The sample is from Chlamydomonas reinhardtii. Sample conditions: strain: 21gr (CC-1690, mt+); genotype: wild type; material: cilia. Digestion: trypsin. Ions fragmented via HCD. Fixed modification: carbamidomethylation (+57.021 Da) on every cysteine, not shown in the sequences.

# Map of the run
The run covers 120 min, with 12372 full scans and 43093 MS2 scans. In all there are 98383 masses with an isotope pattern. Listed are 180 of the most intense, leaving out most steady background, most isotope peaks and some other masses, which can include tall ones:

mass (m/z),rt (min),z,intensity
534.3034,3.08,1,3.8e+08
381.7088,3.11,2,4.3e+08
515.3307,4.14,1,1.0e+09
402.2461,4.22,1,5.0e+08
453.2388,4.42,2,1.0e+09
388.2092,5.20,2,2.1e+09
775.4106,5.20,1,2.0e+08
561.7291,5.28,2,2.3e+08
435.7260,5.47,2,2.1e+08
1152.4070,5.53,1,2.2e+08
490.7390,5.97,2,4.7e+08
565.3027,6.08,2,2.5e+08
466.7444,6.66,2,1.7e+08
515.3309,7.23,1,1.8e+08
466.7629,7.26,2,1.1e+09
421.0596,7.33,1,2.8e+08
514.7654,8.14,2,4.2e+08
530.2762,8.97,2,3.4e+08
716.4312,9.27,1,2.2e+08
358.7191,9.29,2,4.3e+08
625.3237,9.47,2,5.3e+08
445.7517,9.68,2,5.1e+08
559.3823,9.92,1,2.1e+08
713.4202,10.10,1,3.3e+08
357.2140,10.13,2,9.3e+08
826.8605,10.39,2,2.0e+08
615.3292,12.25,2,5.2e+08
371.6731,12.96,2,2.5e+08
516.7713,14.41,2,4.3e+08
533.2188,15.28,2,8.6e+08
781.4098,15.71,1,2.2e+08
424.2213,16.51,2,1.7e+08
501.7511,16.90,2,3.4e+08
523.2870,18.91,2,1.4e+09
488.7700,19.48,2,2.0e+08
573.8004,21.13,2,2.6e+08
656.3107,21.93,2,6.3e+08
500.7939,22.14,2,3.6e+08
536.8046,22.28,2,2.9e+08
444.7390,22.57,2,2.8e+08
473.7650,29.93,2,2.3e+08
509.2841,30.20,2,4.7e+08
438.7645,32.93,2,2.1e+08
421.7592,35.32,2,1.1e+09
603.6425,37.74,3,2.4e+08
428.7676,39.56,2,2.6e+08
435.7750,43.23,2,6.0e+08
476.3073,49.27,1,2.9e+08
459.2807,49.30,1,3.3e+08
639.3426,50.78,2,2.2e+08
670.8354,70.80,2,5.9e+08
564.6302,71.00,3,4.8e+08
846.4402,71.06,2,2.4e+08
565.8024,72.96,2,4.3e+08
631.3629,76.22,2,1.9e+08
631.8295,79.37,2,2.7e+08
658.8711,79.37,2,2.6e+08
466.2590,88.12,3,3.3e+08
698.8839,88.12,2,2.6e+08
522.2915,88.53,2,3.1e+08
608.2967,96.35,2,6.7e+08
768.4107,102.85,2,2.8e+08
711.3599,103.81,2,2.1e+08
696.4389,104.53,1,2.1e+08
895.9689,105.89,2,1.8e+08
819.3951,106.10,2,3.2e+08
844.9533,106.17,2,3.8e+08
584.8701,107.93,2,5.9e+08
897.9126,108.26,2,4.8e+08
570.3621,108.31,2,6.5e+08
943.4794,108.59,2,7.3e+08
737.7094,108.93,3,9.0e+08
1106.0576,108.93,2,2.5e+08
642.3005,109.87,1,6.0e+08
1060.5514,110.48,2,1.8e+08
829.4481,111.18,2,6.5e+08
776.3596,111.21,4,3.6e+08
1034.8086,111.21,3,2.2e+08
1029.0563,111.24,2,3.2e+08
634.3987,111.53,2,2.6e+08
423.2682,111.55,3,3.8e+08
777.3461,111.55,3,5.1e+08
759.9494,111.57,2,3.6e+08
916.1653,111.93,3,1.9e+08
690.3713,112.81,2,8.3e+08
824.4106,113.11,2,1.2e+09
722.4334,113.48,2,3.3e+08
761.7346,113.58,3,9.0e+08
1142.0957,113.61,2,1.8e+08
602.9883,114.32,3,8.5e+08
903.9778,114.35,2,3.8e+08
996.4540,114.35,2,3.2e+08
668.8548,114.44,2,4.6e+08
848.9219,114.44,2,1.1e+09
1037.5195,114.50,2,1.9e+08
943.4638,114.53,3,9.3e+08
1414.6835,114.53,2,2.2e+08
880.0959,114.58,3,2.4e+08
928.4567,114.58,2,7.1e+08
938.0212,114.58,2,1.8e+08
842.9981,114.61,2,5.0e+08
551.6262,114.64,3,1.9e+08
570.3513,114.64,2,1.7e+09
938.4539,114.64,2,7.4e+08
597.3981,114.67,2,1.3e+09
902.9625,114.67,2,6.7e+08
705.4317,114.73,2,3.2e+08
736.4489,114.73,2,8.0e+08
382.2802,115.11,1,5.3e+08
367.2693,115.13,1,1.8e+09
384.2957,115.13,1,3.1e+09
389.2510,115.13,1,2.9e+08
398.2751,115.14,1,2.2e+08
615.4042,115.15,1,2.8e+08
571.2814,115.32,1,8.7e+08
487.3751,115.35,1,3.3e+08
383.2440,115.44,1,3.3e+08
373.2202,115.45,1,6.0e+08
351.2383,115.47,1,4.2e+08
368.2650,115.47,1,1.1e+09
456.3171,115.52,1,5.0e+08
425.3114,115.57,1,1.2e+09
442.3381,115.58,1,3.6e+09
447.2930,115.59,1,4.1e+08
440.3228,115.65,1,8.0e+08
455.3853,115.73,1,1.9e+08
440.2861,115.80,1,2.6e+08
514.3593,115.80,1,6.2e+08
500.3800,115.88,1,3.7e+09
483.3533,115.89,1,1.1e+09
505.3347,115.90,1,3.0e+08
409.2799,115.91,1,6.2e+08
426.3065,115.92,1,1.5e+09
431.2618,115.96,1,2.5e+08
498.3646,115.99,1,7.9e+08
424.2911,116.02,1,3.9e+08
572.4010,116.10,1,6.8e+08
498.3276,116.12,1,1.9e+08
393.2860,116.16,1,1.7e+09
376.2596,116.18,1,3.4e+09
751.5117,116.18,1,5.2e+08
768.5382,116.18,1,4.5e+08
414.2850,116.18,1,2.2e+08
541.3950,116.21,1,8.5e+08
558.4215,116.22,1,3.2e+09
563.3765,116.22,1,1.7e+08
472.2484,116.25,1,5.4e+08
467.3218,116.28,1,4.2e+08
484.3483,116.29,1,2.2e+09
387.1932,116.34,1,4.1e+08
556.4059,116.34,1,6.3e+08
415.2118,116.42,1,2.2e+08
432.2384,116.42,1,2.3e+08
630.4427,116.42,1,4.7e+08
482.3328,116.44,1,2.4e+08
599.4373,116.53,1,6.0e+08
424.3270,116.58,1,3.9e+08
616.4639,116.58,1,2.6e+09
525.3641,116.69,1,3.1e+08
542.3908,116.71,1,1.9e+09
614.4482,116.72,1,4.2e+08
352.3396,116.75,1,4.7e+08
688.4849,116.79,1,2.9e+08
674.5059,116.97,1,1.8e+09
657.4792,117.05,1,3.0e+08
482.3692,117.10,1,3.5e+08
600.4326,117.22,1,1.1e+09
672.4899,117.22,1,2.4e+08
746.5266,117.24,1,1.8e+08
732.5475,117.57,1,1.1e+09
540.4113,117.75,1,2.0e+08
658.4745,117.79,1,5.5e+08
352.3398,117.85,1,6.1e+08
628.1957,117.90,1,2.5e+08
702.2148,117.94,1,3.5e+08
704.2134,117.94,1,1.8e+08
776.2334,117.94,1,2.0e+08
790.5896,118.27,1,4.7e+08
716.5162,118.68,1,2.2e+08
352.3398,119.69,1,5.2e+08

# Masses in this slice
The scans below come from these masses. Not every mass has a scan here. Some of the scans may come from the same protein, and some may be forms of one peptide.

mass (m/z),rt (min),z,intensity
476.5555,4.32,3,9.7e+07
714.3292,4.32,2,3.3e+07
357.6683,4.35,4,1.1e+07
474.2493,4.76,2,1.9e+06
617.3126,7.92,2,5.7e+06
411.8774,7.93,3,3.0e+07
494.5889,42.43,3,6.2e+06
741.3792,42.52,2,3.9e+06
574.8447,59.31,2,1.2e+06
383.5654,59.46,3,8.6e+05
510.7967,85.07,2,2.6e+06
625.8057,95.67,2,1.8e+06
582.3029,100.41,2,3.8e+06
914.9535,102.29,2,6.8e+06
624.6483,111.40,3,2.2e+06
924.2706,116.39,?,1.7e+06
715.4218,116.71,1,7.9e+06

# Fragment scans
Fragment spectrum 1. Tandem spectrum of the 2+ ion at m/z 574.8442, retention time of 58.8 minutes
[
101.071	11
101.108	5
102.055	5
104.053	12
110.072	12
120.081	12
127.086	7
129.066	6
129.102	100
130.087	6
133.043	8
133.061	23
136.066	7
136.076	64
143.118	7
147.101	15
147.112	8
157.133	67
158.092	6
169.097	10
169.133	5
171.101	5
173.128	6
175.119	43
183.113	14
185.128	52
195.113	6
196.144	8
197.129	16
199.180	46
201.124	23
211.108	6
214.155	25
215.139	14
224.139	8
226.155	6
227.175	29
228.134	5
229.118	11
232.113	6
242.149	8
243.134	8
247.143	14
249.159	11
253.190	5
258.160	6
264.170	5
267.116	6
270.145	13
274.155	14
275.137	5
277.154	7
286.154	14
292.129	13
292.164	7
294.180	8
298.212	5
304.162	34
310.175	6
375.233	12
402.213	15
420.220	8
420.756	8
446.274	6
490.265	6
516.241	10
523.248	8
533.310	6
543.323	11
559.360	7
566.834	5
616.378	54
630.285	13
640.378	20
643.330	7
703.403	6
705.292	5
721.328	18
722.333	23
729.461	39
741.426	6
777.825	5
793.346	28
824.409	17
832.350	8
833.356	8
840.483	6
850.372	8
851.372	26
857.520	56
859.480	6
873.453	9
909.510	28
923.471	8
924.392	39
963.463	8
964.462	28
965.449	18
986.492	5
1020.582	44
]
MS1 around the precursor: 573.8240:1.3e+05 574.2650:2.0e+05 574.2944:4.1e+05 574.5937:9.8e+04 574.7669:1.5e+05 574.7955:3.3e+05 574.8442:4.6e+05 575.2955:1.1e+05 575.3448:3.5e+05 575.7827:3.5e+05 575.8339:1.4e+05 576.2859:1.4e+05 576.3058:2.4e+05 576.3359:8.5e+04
Putative peptide: KYQIGLLSAR 99%
From: Cytochrome b5 domain-containing protein 1 (CHLRE_09g403200v5, A0A2K3DCN8)
Peak annotations: immonium Q 101.071, a1+ 101.108, immonium Y 136.076, y1-NH3+ 158.092, y1+ 175.119, a2+ 264.170, b2-H2O+ 274.155, b2-NH3+ 275.137, b2+ 292.164, b3-H2O+ 402.213, b3+ 420.220, y8-NH3++ 420.756, y4+ 446.274, b4+ 533.310, y5+ 559.360, y6+ 616.378, b6+ 703.403, y7+ 729.461, y8-NH3+ 840.483, y8+ 857.520, y9+ 1020.582
Likely interfering peptide: AILECADSLR (2+), giving b2+ 185.128, b3+ 298.212, y3+ 375.233, y4+ 490.265, y6+ 721.328, y7+ 850.372

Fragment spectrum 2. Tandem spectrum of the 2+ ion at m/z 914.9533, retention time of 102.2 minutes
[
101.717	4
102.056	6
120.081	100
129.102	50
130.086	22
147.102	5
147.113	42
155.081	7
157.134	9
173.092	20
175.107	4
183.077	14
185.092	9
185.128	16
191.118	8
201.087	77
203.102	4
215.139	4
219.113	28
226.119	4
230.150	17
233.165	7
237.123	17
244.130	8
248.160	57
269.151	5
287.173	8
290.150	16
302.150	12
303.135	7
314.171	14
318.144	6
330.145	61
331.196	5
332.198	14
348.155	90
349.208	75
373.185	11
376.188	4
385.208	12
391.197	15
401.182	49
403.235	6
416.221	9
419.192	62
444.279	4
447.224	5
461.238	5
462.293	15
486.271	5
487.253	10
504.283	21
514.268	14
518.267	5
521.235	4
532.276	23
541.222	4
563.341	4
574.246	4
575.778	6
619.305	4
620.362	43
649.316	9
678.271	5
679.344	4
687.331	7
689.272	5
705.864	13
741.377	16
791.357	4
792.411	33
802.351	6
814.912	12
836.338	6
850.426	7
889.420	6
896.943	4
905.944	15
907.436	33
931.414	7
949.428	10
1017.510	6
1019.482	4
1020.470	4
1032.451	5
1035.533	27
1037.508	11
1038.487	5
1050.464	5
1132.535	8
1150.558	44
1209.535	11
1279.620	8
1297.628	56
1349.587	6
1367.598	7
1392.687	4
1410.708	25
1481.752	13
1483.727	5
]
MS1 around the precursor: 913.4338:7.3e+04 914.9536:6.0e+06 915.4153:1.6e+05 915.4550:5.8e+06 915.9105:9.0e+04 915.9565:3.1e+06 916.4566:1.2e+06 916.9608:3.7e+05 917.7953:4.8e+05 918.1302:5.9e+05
Putative peptide: EAFALFDKDGDGTITTK 99%
From: Calmodulin (P04352)
Peak annotations: a1+ 102.056, immonium F 120.081, y1-H2O+ 129.102, y1-NH3+ 130.086, y1+ 147.113, AL-CO internal 157.134, a2+ 173.092, TT-CO internal 175.107, b2-H2O+ 183.077, TT-H2O internal 185.092, AL internal 185.128, AF-CO internal 191.118, b2+ 201.087, TT internal 203.102, TI internal 215.139, AF internal 219.113, y2-H2O+ 230.150, DK internal 244.130, y2+ 248.160, AFA internal 290.150, b3-H2O+ 330.145, y3-H2O+ 331.196, FAL internal 332.198, b3+ 348.155, y3+ 349.208, LFD internal 376.188, a4+ 391.197, b4-H2O+ 401.182, AFAL internal 403.235, b4+ 419.192, y4-H2O+ 444.279, ALFD internal 447.224, y4+ 462.293, a5+ 504.283, b5-H2O+ 514.268, y10++ 518.267, b5+ 532.276, y5+ 563.341, y11++ 575.778, y6+ 620.362, y12++ 649.316, b6+ 679.344, y13++ 705.864, y14++ 741.377, y8+ 792.411, y15++ 814.912, y16++ 850.426, y9-H2O+ 889.420, parent-H2O++ 905.944, y9+ 907.436, b9-H2O+ 1019.482, b9-NH3+ 1020.470, y10+ 1035.533, y11+ 1150.558, b11+ 1209.535, y12-H2O+ 1279.620, y12+ 1297.628, b13+ 1367.598, y13-H2O+ 1392.687, y13+ 1410.708, y14+ 1481.752

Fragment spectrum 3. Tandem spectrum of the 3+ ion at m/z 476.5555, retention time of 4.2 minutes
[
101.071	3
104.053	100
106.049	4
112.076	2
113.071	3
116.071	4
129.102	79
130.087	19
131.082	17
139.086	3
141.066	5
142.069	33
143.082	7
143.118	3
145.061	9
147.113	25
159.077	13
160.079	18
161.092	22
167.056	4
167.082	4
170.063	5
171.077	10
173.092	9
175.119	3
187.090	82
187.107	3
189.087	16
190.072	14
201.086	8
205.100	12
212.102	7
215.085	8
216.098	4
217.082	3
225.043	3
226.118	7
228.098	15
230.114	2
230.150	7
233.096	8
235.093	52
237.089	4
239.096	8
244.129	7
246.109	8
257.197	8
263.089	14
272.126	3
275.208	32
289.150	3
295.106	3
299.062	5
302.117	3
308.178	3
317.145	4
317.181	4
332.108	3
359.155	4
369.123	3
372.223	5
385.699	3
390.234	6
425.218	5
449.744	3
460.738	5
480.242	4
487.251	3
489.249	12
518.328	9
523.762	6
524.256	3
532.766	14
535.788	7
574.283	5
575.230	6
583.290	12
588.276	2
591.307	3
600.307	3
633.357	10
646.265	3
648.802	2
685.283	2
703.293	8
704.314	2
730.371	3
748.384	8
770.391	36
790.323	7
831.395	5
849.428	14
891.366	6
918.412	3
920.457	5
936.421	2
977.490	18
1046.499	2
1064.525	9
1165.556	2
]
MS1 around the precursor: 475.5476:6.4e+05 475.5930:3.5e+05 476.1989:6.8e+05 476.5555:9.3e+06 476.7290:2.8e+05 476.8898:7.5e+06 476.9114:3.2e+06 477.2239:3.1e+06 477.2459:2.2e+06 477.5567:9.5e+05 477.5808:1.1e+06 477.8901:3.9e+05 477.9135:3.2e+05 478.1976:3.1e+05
Putative peptide: MMTSGATDDKDKK 99%
From: Calmodulin (P04352)
Peak annotations: immonium M 104.053, y1-H2O+ 129.102, y1-NH3+ 130.087, y1+ 147.113, y3-NH3++ 187.107, GAT-H2O internal 212.102, SGA internal 216.098, TSG-H2O internal 228.098, GAT internal 230.114, a2+ 235.093, TSG internal 246.109, y2-H2O+ 257.197, b2+ 263.089, y2+ 275.208, y5-H2O++ 308.178, TSGA internal 317.145, y5++ 317.181, TDD internal 332.108, DDK internal 359.155, y3-H2O+ 372.223, y3+ 390.234, y7++ 425.218, y8++ 460.738, y9-H2O++ 480.242, DKDK internal 487.251, y9++ 489.249, y4+ 518.328, y10-H2O++ 523.762, y10-NH3++ 524.256, y10++ 532.766, y11-H2O++ 574.283, y11++ 583.290, y5+ 633.357, y12++ 648.802, y6-H2O+ 730.371, y6+ 748.384, y7+ 849.428, y8+ 920.457, y9+ 977.490, y10-H2O+ 1046.499, y10+ 1064.525, y11+ 1165.556

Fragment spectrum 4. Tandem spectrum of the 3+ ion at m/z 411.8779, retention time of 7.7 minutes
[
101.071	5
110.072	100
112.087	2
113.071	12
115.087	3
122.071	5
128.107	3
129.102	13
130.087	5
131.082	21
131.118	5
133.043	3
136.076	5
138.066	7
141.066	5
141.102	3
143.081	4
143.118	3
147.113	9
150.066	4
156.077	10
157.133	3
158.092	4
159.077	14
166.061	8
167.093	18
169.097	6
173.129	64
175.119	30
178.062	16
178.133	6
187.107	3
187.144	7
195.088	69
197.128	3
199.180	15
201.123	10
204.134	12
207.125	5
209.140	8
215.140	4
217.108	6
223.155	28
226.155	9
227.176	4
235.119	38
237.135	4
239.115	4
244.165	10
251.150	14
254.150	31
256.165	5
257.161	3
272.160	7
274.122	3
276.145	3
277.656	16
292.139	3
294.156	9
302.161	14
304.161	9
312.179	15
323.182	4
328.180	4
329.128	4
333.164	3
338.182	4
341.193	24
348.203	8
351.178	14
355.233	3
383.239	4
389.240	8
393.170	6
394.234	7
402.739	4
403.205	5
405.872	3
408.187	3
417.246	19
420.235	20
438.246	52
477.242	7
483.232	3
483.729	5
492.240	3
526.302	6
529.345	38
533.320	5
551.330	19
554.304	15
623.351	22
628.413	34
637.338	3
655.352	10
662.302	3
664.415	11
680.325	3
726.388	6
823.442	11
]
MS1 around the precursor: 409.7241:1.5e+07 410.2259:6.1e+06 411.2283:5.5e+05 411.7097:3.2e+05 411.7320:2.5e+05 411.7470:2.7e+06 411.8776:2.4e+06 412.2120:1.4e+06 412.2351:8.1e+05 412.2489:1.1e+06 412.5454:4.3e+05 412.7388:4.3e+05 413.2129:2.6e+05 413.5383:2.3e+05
Putative peptide: HICPATHIER 99%
From: Cytochrome b5 domain-containing protein 1 (CHLRE_09g403200v5, A0A2K3DCN8)
Peak annotations: immonium H 110.072, immonium R-NH3 112.087, immonium C(cam) 133.043, y1-NH3+ 158.092, y1+ 175.119, a2+ 223.155, b2+ 251.150, y4++ 277.656, y2+ 304.161, y5++ 328.180, CPA internal 329.128, b3-H2O+ 393.170, parent-H2O+++ 405.872, y3+ 417.246, y8-H2O++ 483.232, y8-NH3++ 483.729, y8++ 492.240, y4+ 554.304, y5-H2O+ 637.338, y5+ 655.352, b6-H2O+ 662.302, b6+ 680.325, y6+ 726.388, y7+ 823.442
Likely interfering peptide: GHVGVVVR (2+), giving b2+ 195.088, b3+ 294.156, b4+ 351.178, y5+ 529.345, y6+ 628.413

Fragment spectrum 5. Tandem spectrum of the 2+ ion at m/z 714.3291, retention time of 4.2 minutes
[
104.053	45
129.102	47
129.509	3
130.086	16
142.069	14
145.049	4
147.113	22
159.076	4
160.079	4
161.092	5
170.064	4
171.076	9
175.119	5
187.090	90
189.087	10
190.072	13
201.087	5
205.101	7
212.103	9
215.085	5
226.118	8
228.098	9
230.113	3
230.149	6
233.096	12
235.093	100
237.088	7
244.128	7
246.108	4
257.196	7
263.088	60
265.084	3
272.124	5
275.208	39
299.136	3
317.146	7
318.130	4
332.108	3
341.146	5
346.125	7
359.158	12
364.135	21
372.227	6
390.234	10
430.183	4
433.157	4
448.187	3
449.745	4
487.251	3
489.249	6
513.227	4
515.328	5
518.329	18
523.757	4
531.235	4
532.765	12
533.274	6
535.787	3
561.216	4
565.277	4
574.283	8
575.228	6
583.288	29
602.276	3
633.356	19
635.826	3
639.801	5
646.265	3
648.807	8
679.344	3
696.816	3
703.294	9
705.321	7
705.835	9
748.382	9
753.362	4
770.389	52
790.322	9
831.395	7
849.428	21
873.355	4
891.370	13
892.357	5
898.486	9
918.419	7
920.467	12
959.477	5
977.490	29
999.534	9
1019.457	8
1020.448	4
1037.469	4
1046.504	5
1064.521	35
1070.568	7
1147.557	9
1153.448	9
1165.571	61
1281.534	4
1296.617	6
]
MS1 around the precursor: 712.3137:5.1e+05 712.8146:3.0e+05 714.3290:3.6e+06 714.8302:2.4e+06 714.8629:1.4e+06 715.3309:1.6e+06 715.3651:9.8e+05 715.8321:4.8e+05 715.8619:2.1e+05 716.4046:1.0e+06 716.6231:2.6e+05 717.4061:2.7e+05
Same neutral mass as scan 3, in a different charge state and at about the same time. Shared peaks include that scan's y8+, y9+, y9++, y10+, y10++, y11+, y11++ and y12++.
Putative peptide: MMTSGATDDKDKK 99%
From: Calmodulin (P04352)
Peak annotations: immonium M 104.053, y1-H2O+ 129.102, y1-NH3+ 130.086, y1+ 147.113, TS-CO internal 161.092, TS-H2O internal 171.076, TS internal 189.087, MT-CO internal 205.101, MT-H2O internal 215.085, TSG-H2O internal 228.098, MT internal 233.096, a2+ 235.093, DK internal 244.128, TSG internal 246.108, y2-H2O+ 257.196, b2+ 263.088, y2+ 275.208, TSGA internal 317.146, TDD internal 332.108, b3-H2O+ 346.125, b3+ 364.135, y3-H2O+ 372.227, y3+ 390.234, b4-H2O+ 433.157, DKDK internal 487.251, y9++ 489.249, y4+ 518.329, y10-H2O++ 523.757, y10++ 532.765, b6-H2O+ 561.216, y11-H2O++ 574.283, y11++ 583.288, y5+ 633.356, y12-H2O++ 639.801, y12++ 648.807, parent-H2O++ 705.321, y6+ 748.382, y7+ 849.428, y8+ 920.467, y9-H2O+ 959.477, y9+ 977.490, y10-H2O+ 1046.504, y10+ 1064.521, y11-H2O+ 1147.557, b11+ 1153.448, y11+ 1165.571, b12+ 1281.534, y12+ 1296.617
Likely interfering peptide: ASAEATKPNQQQR (2+), giving b2+ 159.076, y1+ 175.119, b3+ 230.113, b4+ 359.158, y6+ 770.389, y7+ 898.486, y8+ 999.534, y9+ 1070.568

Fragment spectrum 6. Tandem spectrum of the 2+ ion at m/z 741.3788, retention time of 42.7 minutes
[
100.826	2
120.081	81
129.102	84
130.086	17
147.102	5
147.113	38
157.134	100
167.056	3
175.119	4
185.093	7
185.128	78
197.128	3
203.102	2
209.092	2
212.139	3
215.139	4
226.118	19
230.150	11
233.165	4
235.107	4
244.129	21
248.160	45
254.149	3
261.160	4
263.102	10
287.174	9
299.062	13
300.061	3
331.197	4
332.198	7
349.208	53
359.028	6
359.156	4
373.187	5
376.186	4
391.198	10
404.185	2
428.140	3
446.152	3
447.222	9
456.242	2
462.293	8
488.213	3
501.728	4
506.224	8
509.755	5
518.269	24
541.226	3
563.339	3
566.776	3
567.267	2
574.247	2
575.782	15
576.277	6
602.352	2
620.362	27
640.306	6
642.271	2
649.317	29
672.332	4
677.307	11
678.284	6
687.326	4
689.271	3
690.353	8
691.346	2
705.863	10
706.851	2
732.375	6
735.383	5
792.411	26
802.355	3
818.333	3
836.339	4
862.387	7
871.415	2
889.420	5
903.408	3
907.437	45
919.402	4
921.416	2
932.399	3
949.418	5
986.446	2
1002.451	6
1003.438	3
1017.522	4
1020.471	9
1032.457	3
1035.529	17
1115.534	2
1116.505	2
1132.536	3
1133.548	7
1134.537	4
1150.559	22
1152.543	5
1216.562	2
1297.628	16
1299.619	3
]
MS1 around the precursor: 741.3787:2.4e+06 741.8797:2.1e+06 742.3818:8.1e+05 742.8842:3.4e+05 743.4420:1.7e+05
Against scan 2, this peptide measures about 347.15 Da lighter. Shared peaks include scan 2's y9+, y10+, y10++, y11+, y11++, y12+, y12++ and y13++. Moved by the same mass: scan 2's b5+ to 185.128 (b2+ here), b6+ to 332.198 (b3+ here), b11+ to 862.387 (b8+ here), b13+ to 1020.471 (b10+ here).
Putative peptide: ALFDKDGDGTITTK 99%
From: Calmodulin (P04352)
Peak annotations: immonium F 120.081, y1-H2O+ 129.102, y1-NH3+ 130.086, y1+ 147.113, a2+ 157.134, TT-H2O internal 185.093, b2+ 185.128, TI-H2O internal 197.128, TT internal 203.102, TI internal 215.139, y2-H2O+ 230.150, LF-CO internal 233.165, FD-CO internal 235.107, DK internal 244.129, y2+ 248.160, LF internal 261.160, FD internal 263.102, y3-H2O+ 331.197, b3+ 332.198, y3+ 349.208, DKD internal 359.156, LFD internal 376.186, FDK internal 391.198, b4+ 447.222, y4+ 462.293, b10-H2O++ 501.728, FDKD internal 506.224, y10-NH3++ 509.755, y10++ 518.269, y5+ 563.339, y11-H2O++ 566.776, y11++ 575.782, y6-H2O+ 602.352, y6+ 620.362, y12-H2O++ 640.306, y12++ 649.317, b6-H2O+ 672.332, b6+ 690.353, y13++ 705.863, parent-H2O++ 732.375, y7+ 735.383, y8+ 792.411, b8+ 862.387, y9-H2O+ 889.420, y9+ 907.437, b10-H2O+ 1002.451, b10-NH3+ 1003.438, y10-H2O+ 1017.522, b10+ 1020.471, y10+ 1035.529, b11-H2O+ 1115.534, b11+ 1133.548, y11+ 1150.559, y12+ 1297.628

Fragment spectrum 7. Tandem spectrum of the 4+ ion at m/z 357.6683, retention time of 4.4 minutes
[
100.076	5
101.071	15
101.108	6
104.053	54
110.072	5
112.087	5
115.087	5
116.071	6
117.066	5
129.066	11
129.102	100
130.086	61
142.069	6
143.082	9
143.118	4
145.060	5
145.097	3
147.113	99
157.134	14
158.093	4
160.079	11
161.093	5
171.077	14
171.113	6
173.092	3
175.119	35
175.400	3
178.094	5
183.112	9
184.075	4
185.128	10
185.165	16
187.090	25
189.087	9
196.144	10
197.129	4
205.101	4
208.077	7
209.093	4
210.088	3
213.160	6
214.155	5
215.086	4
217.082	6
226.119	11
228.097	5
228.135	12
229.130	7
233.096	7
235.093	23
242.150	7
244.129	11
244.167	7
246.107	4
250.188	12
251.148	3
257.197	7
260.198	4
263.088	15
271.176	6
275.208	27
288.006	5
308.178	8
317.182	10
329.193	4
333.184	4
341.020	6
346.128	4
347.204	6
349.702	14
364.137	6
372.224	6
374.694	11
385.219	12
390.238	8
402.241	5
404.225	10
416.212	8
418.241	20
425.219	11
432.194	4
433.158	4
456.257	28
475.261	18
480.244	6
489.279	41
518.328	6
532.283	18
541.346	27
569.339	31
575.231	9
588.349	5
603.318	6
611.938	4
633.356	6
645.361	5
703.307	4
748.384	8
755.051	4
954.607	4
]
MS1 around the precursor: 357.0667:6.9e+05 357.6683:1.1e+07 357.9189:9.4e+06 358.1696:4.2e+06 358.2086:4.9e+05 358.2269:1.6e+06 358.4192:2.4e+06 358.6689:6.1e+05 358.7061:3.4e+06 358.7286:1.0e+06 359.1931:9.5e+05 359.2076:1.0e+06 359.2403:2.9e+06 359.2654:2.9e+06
The same neutral mass as scan 5, in a different charge state and at about the same time. Shared peaks include scan 5's b2+, b3+, y1+, y2+, y3+, y4+, y5+ and y6+.
Putative peptide: MMTSGATDDKDKK 99%
From: Calmodulin (P04352)
Peak annotations: immonium K 101.108, immonium M 104.053, y1-H2O+ 129.102, y1-NH3+ 130.086, y1+ 147.113, TSG-H2O internal 228.097, a2+ 235.093, TSG internal 246.107, y2-H2O+ 257.197, b2+ 263.088, y2+ 275.208, y5-H2O++ 308.178, y5++ 317.182, b3-H2O+ 346.128, b3+ 364.137, y3-H2O+ 372.224, y6++ 374.694, y3+ 390.238, y7-H2O++ 416.212, y7++ 425.219, b4-H2O+ 433.158, y9-H2O++ 480.244, y4+ 518.328, y5+ 633.356, y6+ 748.384

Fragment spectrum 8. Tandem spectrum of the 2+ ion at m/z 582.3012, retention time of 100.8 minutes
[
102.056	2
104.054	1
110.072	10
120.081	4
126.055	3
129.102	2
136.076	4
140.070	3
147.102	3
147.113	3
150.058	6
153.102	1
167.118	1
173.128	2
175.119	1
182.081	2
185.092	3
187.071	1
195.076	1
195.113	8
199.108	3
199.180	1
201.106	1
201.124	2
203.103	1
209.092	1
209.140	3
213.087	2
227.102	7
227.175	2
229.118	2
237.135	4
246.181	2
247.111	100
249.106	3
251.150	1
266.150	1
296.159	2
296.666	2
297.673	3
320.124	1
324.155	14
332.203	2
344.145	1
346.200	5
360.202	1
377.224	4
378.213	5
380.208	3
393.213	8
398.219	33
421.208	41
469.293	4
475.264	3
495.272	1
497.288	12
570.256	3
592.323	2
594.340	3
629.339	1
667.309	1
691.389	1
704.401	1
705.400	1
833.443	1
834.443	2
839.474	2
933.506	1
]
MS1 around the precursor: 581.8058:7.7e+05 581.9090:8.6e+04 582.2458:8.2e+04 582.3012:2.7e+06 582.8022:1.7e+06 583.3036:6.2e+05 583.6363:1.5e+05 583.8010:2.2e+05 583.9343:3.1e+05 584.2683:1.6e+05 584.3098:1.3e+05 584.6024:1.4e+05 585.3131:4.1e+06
Putative peptide: FIHVPPPEPM 98%
From: Cytochrome b5 domain-containing protein 1 (CHLRE_09g403200v5, A0A2K3DCN8)
Peak annotations: immonium E 102.056, immonium M 104.054, immonium H 110.072, immonium F 120.081, y1+ 150.058, PP-CO internal 167.118, PP internal 195.113, PE-CO internal 199.108, PE-H2O internal 209.092, HV-CO internal 209.140, PE internal 227.102, HV internal 237.135, y2+ 247.111, IH internal 251.150, b5++ 297.673, PPE internal 324.155, b6++ 346.200, b3-H2O+ 380.208, b3+ 398.219, PPPE internal 421.208, a4+ 469.293, b4+ 497.288, y5+ 570.256, b5+ 594.340, y6+ 667.309, b6+ 691.389

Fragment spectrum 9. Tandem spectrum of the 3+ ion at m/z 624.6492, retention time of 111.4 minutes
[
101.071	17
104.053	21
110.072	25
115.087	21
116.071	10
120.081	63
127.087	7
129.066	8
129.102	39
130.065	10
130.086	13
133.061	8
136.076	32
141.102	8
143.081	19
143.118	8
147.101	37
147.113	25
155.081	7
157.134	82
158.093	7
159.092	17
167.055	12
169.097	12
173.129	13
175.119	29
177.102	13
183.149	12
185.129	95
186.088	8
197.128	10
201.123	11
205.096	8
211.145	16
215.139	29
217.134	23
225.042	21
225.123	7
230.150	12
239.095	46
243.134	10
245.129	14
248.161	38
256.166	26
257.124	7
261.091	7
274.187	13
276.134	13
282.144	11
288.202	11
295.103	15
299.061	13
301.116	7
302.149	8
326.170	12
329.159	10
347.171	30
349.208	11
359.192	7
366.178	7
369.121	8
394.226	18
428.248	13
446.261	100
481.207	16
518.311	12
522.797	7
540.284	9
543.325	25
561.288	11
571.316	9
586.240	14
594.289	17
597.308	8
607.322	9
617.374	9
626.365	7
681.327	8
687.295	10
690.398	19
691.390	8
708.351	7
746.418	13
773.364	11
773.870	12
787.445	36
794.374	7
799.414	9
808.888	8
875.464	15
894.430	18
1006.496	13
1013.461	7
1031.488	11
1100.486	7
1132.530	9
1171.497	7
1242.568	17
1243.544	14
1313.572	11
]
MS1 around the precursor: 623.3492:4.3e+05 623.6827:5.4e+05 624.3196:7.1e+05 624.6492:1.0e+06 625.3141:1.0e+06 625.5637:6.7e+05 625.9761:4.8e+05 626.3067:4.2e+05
Putative peptide: IAAAGQDLTHWFDPTTK 99%
From: Cytochrome b5 domain-containing protein 1 (CHLRE_09g403200v5, A0A2K3DCN8)
Peak annotations: immonium Q 101.071, immonium H 110.072, y2-NH3++ 116.071, immonium F 120.081, y1-H2O+ 129.102, y1-NH3+ 130.086, y1+ 147.113, a2+ 157.134, immonium W 159.092, b2+ 185.129, y2-H2O+ 230.150, y2+ 248.161, b3+ 256.166, AGQ internal 257.124, GQD internal 301.116, y3+ 349.208, y4-H2O+ 428.248, y4+ 446.261, y5+ 561.288, HWFD internal 586.240, y6+ 708.351, y13++ 773.364, y13++ iso1 773.870, y14++ 808.888, y7+ 894.430, y8+ 1031.488, y9+ 1132.530

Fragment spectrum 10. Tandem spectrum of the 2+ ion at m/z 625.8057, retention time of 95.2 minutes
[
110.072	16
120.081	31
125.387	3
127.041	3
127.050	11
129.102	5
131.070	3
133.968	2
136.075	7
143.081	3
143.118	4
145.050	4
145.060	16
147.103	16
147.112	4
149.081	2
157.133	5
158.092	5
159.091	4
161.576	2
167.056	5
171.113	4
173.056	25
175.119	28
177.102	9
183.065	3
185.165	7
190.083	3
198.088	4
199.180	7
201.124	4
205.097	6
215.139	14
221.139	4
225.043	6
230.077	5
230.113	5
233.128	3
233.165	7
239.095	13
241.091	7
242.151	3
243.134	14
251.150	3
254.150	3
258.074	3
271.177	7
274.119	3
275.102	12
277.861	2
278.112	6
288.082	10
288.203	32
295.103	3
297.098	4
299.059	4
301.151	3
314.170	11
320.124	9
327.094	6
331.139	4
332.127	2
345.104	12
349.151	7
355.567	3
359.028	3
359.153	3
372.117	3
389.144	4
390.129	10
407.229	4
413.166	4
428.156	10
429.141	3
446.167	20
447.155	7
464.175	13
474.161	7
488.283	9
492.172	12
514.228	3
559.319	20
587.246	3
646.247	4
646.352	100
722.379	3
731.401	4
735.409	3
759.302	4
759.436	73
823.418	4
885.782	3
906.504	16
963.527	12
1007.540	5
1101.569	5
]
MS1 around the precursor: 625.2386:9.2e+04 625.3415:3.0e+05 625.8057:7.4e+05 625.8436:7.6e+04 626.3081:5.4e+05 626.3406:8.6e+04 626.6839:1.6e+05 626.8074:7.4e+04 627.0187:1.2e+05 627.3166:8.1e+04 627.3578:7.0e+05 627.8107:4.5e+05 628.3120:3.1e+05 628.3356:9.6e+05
Putative peptide: DGN(deam)GFISAAELR 99%
From: Calmodulin (P04352)
Peak annotations: immonium F 120.081, AA internal 143.081, a2+ 145.060, y1-NH3+ 158.092, b2+ 173.056, y1+ 175.119, GF-CO internal 177.102, IS internal 201.124, GF internal 205.097, EL-CO internal 215.139, GN(deam)G internal 230.077, SAA internal 230.113, EL internal 243.134, y2-NH3+ 271.177, b3+ 288.082, y2+ 288.203, AEL internal 314.170, N(deam)GF internal 320.124, b4-H2O+ 327.094, b4+ 345.104, SAAE internal 359.153, a5+ 464.175, b5-H2O+ 474.161, y4+ 488.283, b5+ 492.172, y5+ 559.319, b6-H2O+ 587.246, y6+ 646.352, y7+ 759.436, y8+ 906.504, y9+ 963.527

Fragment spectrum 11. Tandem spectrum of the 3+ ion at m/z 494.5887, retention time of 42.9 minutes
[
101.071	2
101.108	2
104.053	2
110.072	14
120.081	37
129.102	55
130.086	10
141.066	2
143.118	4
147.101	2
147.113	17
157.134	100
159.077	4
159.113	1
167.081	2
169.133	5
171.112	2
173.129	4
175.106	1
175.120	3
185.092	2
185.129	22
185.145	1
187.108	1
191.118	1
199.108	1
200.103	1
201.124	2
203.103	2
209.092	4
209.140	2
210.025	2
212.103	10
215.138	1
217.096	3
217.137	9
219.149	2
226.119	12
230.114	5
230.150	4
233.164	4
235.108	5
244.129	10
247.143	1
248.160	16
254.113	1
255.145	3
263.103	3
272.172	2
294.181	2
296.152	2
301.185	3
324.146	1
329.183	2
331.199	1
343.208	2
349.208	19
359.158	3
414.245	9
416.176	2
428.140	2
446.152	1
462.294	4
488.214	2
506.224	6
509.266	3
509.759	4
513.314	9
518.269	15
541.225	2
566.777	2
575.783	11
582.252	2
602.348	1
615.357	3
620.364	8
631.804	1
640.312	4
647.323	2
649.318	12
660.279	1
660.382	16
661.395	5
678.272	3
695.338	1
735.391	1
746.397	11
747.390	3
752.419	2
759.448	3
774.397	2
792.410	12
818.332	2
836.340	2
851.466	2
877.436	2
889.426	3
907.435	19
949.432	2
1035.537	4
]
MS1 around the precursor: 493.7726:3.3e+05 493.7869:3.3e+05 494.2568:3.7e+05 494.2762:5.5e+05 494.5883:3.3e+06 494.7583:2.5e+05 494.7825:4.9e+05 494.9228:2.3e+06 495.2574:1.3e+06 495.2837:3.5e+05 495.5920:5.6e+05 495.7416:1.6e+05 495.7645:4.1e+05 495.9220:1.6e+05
Same neutral mass as scan 6, in a different charge state and at about the same time. Recurring here: scan 6's y6+, y7+, y8+, y9+, y10+, y10++, y11++ and y12++.
Putative peptide: ALFDKDGDGTITTK 99%
From: Calmodulin (P04352)
Peak annotations: immonium K 101.108, immonium F 120.081, y1-H2O+ 129.102, y1-NH3+ 130.086, GT-H2O internal 141.066, y1+ 147.113, a2+ 157.134, GT internal 159.077, y3++ 175.106, TT-H2O internal 185.092, b2+ 185.129, TT internal 203.103, TI internal 215.138, y2-H2O+ 230.150, FD-CO internal 235.108, DK internal 244.129, y2+ 248.160, FD internal 263.103, y3-H2O+ 331.199, y3+ 349.208, DKD internal 359.158, DKDG internal 416.176, y4+ 462.294, FDKD internal 506.224, y10-H2O++ 509.266, y10-NH3++ 509.759, y10++ 518.269, y11-H2O++ 566.777, y11++ 575.783, y6-H2O+ 602.348, y6+ 620.364, y12-H2O++ 640.312, y12++ 649.318, y7+ 735.391, y8-H2O+ 774.397, y8+ 792.410, y9-H2O+ 889.426, y9+ 907.435, y10+ 1035.537

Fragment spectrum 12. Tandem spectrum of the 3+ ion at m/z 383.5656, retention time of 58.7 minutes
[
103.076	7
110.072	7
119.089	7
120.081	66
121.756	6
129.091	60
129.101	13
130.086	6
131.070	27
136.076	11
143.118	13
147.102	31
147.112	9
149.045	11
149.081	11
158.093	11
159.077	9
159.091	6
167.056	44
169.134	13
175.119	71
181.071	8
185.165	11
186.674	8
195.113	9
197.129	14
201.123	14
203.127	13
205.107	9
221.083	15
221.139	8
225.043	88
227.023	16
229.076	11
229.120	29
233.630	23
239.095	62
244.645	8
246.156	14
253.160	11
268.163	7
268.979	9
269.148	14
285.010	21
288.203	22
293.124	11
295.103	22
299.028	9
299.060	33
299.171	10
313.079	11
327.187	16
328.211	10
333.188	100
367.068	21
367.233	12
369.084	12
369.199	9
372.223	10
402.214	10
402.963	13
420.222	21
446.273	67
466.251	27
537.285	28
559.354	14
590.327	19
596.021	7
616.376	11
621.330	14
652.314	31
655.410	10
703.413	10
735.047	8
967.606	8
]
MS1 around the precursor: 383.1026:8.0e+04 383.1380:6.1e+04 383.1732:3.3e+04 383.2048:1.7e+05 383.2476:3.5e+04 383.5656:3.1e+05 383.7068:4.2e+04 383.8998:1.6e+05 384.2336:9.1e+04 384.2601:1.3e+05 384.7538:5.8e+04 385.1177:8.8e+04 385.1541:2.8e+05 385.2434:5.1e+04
Same neutral mass as scan 1, in a different charge state and at about the same time. Recurring here: scan 1's b3+, b6+, y1+, y4+, y5+ and y6+.
Putative peptide: KYQIGLLSAR 99%
From: Cytochrome b5 domain-containing protein 1 (CHLRE_09g403200v5, A0A2K3DCN8)
Peak annotations: immonium Y 136.076, y1-NH3+ 158.093, y1+ 175.119, y2+ 246.156, QIG internal 299.171, y3+ 333.188, b3-H2O+ 402.214, b3+ 420.222, y4+ 446.273, y5+ 559.354, b5+ 590.327, y6+ 616.376, b6+ 703.413

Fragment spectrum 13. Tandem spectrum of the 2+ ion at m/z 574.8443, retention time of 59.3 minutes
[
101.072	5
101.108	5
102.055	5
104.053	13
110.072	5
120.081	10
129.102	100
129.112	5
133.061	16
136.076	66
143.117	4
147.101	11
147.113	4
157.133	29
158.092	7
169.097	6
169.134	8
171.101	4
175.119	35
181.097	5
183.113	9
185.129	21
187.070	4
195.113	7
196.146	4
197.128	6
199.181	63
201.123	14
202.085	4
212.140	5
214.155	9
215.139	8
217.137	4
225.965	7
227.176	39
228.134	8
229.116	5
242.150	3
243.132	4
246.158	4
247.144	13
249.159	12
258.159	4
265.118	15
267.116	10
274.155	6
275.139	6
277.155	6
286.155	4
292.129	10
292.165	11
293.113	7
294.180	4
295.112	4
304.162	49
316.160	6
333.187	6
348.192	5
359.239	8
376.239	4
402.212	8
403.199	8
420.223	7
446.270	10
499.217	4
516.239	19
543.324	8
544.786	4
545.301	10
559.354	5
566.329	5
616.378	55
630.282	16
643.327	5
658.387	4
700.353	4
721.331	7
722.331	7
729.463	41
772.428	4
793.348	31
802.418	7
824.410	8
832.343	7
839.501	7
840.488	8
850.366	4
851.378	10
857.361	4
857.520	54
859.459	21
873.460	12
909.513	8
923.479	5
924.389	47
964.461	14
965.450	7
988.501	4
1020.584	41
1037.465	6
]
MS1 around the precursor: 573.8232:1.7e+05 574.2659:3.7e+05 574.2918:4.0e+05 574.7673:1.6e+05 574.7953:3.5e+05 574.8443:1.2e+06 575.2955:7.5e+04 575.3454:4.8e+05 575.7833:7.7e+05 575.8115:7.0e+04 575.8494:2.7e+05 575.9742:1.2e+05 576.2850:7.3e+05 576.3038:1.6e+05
Same precursor as scan 1. Shared peaks include scan 1's b3+, y1+, y4+, y5+, y6+, y7+, y8+ and y9+.
Putative peptide: KYQIGLLSAR 99%
From: Cytochrome b5 domain-containing protein 1 (CHLRE_09g403200v5, A0A2K3DCN8)
Peak annotations: immonium Q 101.072, a1+ 101.108, immonium R 129.112, immonium Y 136.076, y1-NH3+ 158.092, y1+ 175.119, y2+ 246.158, b2-H2O+ 274.155, b2-NH3+ 275.139, b2+ 292.165, y3-NH3+ 316.160, y3+ 333.187, b3-H2O+ 402.212, b3-NH3+ 403.199, b3+ 420.223, y4+ 446.270, y5+ 559.354, parent-NH3++ 566.329, y6+ 616.378, y7+ 729.463, y8-H2O+ 839.501, y8-NH3+ 840.488, y8+ 857.520, y9+ 1020.584

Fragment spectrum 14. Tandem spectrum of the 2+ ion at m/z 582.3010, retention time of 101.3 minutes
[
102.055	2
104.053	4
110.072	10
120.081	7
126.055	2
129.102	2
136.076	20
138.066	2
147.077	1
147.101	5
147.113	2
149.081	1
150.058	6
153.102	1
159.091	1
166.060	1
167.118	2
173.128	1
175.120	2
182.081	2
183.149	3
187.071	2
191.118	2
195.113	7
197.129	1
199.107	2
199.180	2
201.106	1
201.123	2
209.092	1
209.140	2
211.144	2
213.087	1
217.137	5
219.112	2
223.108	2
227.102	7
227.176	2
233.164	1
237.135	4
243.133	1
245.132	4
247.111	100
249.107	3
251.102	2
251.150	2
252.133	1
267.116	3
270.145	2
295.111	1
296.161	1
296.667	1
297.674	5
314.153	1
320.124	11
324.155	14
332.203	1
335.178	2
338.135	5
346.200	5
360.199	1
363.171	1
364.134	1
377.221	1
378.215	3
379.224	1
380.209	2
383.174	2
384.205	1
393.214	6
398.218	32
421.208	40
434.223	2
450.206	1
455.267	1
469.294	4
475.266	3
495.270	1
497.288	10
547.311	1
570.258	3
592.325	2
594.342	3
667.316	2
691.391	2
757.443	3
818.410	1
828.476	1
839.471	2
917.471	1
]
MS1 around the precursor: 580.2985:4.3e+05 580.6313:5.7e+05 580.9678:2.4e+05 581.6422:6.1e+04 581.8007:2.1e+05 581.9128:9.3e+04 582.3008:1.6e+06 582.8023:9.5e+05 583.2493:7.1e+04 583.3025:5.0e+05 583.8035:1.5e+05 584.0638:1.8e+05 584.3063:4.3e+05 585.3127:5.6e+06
Same precursor as scan 8. Recurring here: that scan's b5+, b5++, b6+, b6++, y1+, y2+, y5+ and y6+.
Putative peptide: FIHVPPPEPM 98%
From: Cytochrome b5 domain-containing protein 1 (CHLRE_09g403200v5, A0A2K3DCN8)
Peak annotations: immonium E 102.055, immonium M 104.053, immonium H 110.072, immonium F 120.081, y1+ 150.058, PP-CO internal 167.118, PP internal 195.113, VP internal 197.129, PE-CO internal 199.107, PE-H2O internal 209.092, HV-CO internal 209.140, PE internal 227.102, a2+ 233.164, HV internal 237.135, y2+ 247.111, IH internal 251.150, b5++ 297.674, PPE internal 324.155, b6++ 346.200, b3-H2O+ 380.209, b3+ 398.218, PPPE internal 421.208, a4+ 469.294, b4+ 497.288, y5+ 570.258, b5+ 594.342, y6+ 667.316, b6+ 691.391

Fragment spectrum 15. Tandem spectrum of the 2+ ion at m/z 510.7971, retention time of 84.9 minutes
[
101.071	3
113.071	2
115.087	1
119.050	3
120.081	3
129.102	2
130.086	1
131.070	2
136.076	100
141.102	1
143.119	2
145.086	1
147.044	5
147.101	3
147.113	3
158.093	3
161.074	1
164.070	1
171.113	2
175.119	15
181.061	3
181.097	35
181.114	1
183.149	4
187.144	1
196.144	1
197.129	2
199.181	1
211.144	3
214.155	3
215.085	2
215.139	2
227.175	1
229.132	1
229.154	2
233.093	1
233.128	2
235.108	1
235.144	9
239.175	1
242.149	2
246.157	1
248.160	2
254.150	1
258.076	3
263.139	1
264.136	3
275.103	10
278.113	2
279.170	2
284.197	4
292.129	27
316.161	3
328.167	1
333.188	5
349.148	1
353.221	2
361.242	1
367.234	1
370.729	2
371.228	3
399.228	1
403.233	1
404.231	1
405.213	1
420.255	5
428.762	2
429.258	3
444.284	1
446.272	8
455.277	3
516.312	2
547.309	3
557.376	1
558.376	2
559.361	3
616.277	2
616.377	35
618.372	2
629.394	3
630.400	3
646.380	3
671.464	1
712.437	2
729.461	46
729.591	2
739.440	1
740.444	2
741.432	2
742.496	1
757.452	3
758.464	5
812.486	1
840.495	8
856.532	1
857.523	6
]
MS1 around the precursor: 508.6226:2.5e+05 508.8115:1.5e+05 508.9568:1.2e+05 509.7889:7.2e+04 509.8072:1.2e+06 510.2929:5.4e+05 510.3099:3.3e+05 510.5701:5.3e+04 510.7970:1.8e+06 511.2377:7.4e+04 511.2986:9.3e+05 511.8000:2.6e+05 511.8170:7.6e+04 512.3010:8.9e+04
Compared with scan 1, this peptide measures about 128.09 Da lighter. The peaks in common include scan 1's y1+, y4+, y5+, y6+, y7+ and y8+. Moved by the same mass: that scan's b3+ to 292.129 (b2+ here), b4+ to 405.213 (b3+ here).
Putative peptide: YQIGLLSAR 99%
From: Cytochrome b5 domain-containing protein 1 (CHLRE_09g403200v5, A0A2K3DCN8)
Peak annotations: immonium Q 101.071, immonium Y 136.076, IG-CO internal 143.119, y1-NH3+ 158.093, IG internal 171.113, y1+ 175.119, LL-CO internal 199.181, QI-CO internal 214.155, LL internal 227.175, y2-NH3+ 229.132, QI internal 242.149, y2+ 246.157, a2+ 264.136, b2-NH3+ 275.103, IGL internal 284.197, b2+ 292.129, y3-NH3+ 316.161, y3+ 333.188, GLLS internal 371.228, b3+ 405.213, y8-H2O++ 420.255, y4+ 446.272, y5+ 559.361, y6+ 616.377, y7-NH3+ 712.437, y7+ 729.461, y8-NH3+ 840.495, y8+ 857.523

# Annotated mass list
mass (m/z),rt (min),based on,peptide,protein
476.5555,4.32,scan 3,MMTSGATDDKDKK,Calmodulin (P04352)
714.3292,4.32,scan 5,MMTSGATDDKDKK,Calmodulin (P04352)
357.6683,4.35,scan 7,MMTSGATDDKDKK,Calmodulin (P04352)
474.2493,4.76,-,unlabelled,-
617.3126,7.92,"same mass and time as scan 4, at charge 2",HICPATHIER,Cytochrome b5 domain-containing protein 1 (A0A2K3DCN8)
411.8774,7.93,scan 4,HICPATHIER,Cytochrome b5 domain-containing protein 1 (A0A2K3DCN8)
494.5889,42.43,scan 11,ALFDKDGDGTITTK,Calmodulin (P04352)
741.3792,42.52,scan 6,ALFDKDGDGTITTK,Calmodulin (P04352)
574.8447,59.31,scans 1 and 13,KYQIGLLSAR,Cytochrome b5 domain-containing protein 1 (A0A2K3DCN8)
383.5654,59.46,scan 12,KYQIGLLSAR,Cytochrome b5 domain-containing protein 1 (A0A2K3DCN8)
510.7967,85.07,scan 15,YQIGLLSAR,Cytochrome b5 domain-containing protein 1 (A0A2K3DCN8)
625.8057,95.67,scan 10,DGN(deam)GFISAAELR,Calmodulin (P04352)
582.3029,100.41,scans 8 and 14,FIHVPPPEPM,Cytochrome b5 domain-containing protein 1 (A0A2K3DCN8)
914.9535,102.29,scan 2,EAFALFDKDGDGTITTK,Calmodulin (P04352)
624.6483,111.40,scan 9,IAAAGQDLTHWFDPTTK,Cytochrome b5 domain-containing protein 1 (A0A2K3DCN8)
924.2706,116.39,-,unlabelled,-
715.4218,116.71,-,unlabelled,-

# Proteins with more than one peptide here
- Scans 1, 4, 8, 9, 12, 13, 14 and 15: 5 peptides of Cytochrome b5 domain-containing protein 1 (CHLRE_09g403200v5, A0A2K3DCN8). These scans cover residues 53-69, 74-83, 91-100 and 117-126 of its 230 residues.
- Scans 2, 3, 5, 6, 7, 10 and 11: 4 peptides of Calmodulin (P04352). These scans cover residues 18-34, 99-110 and 148-160 of its 163 residues.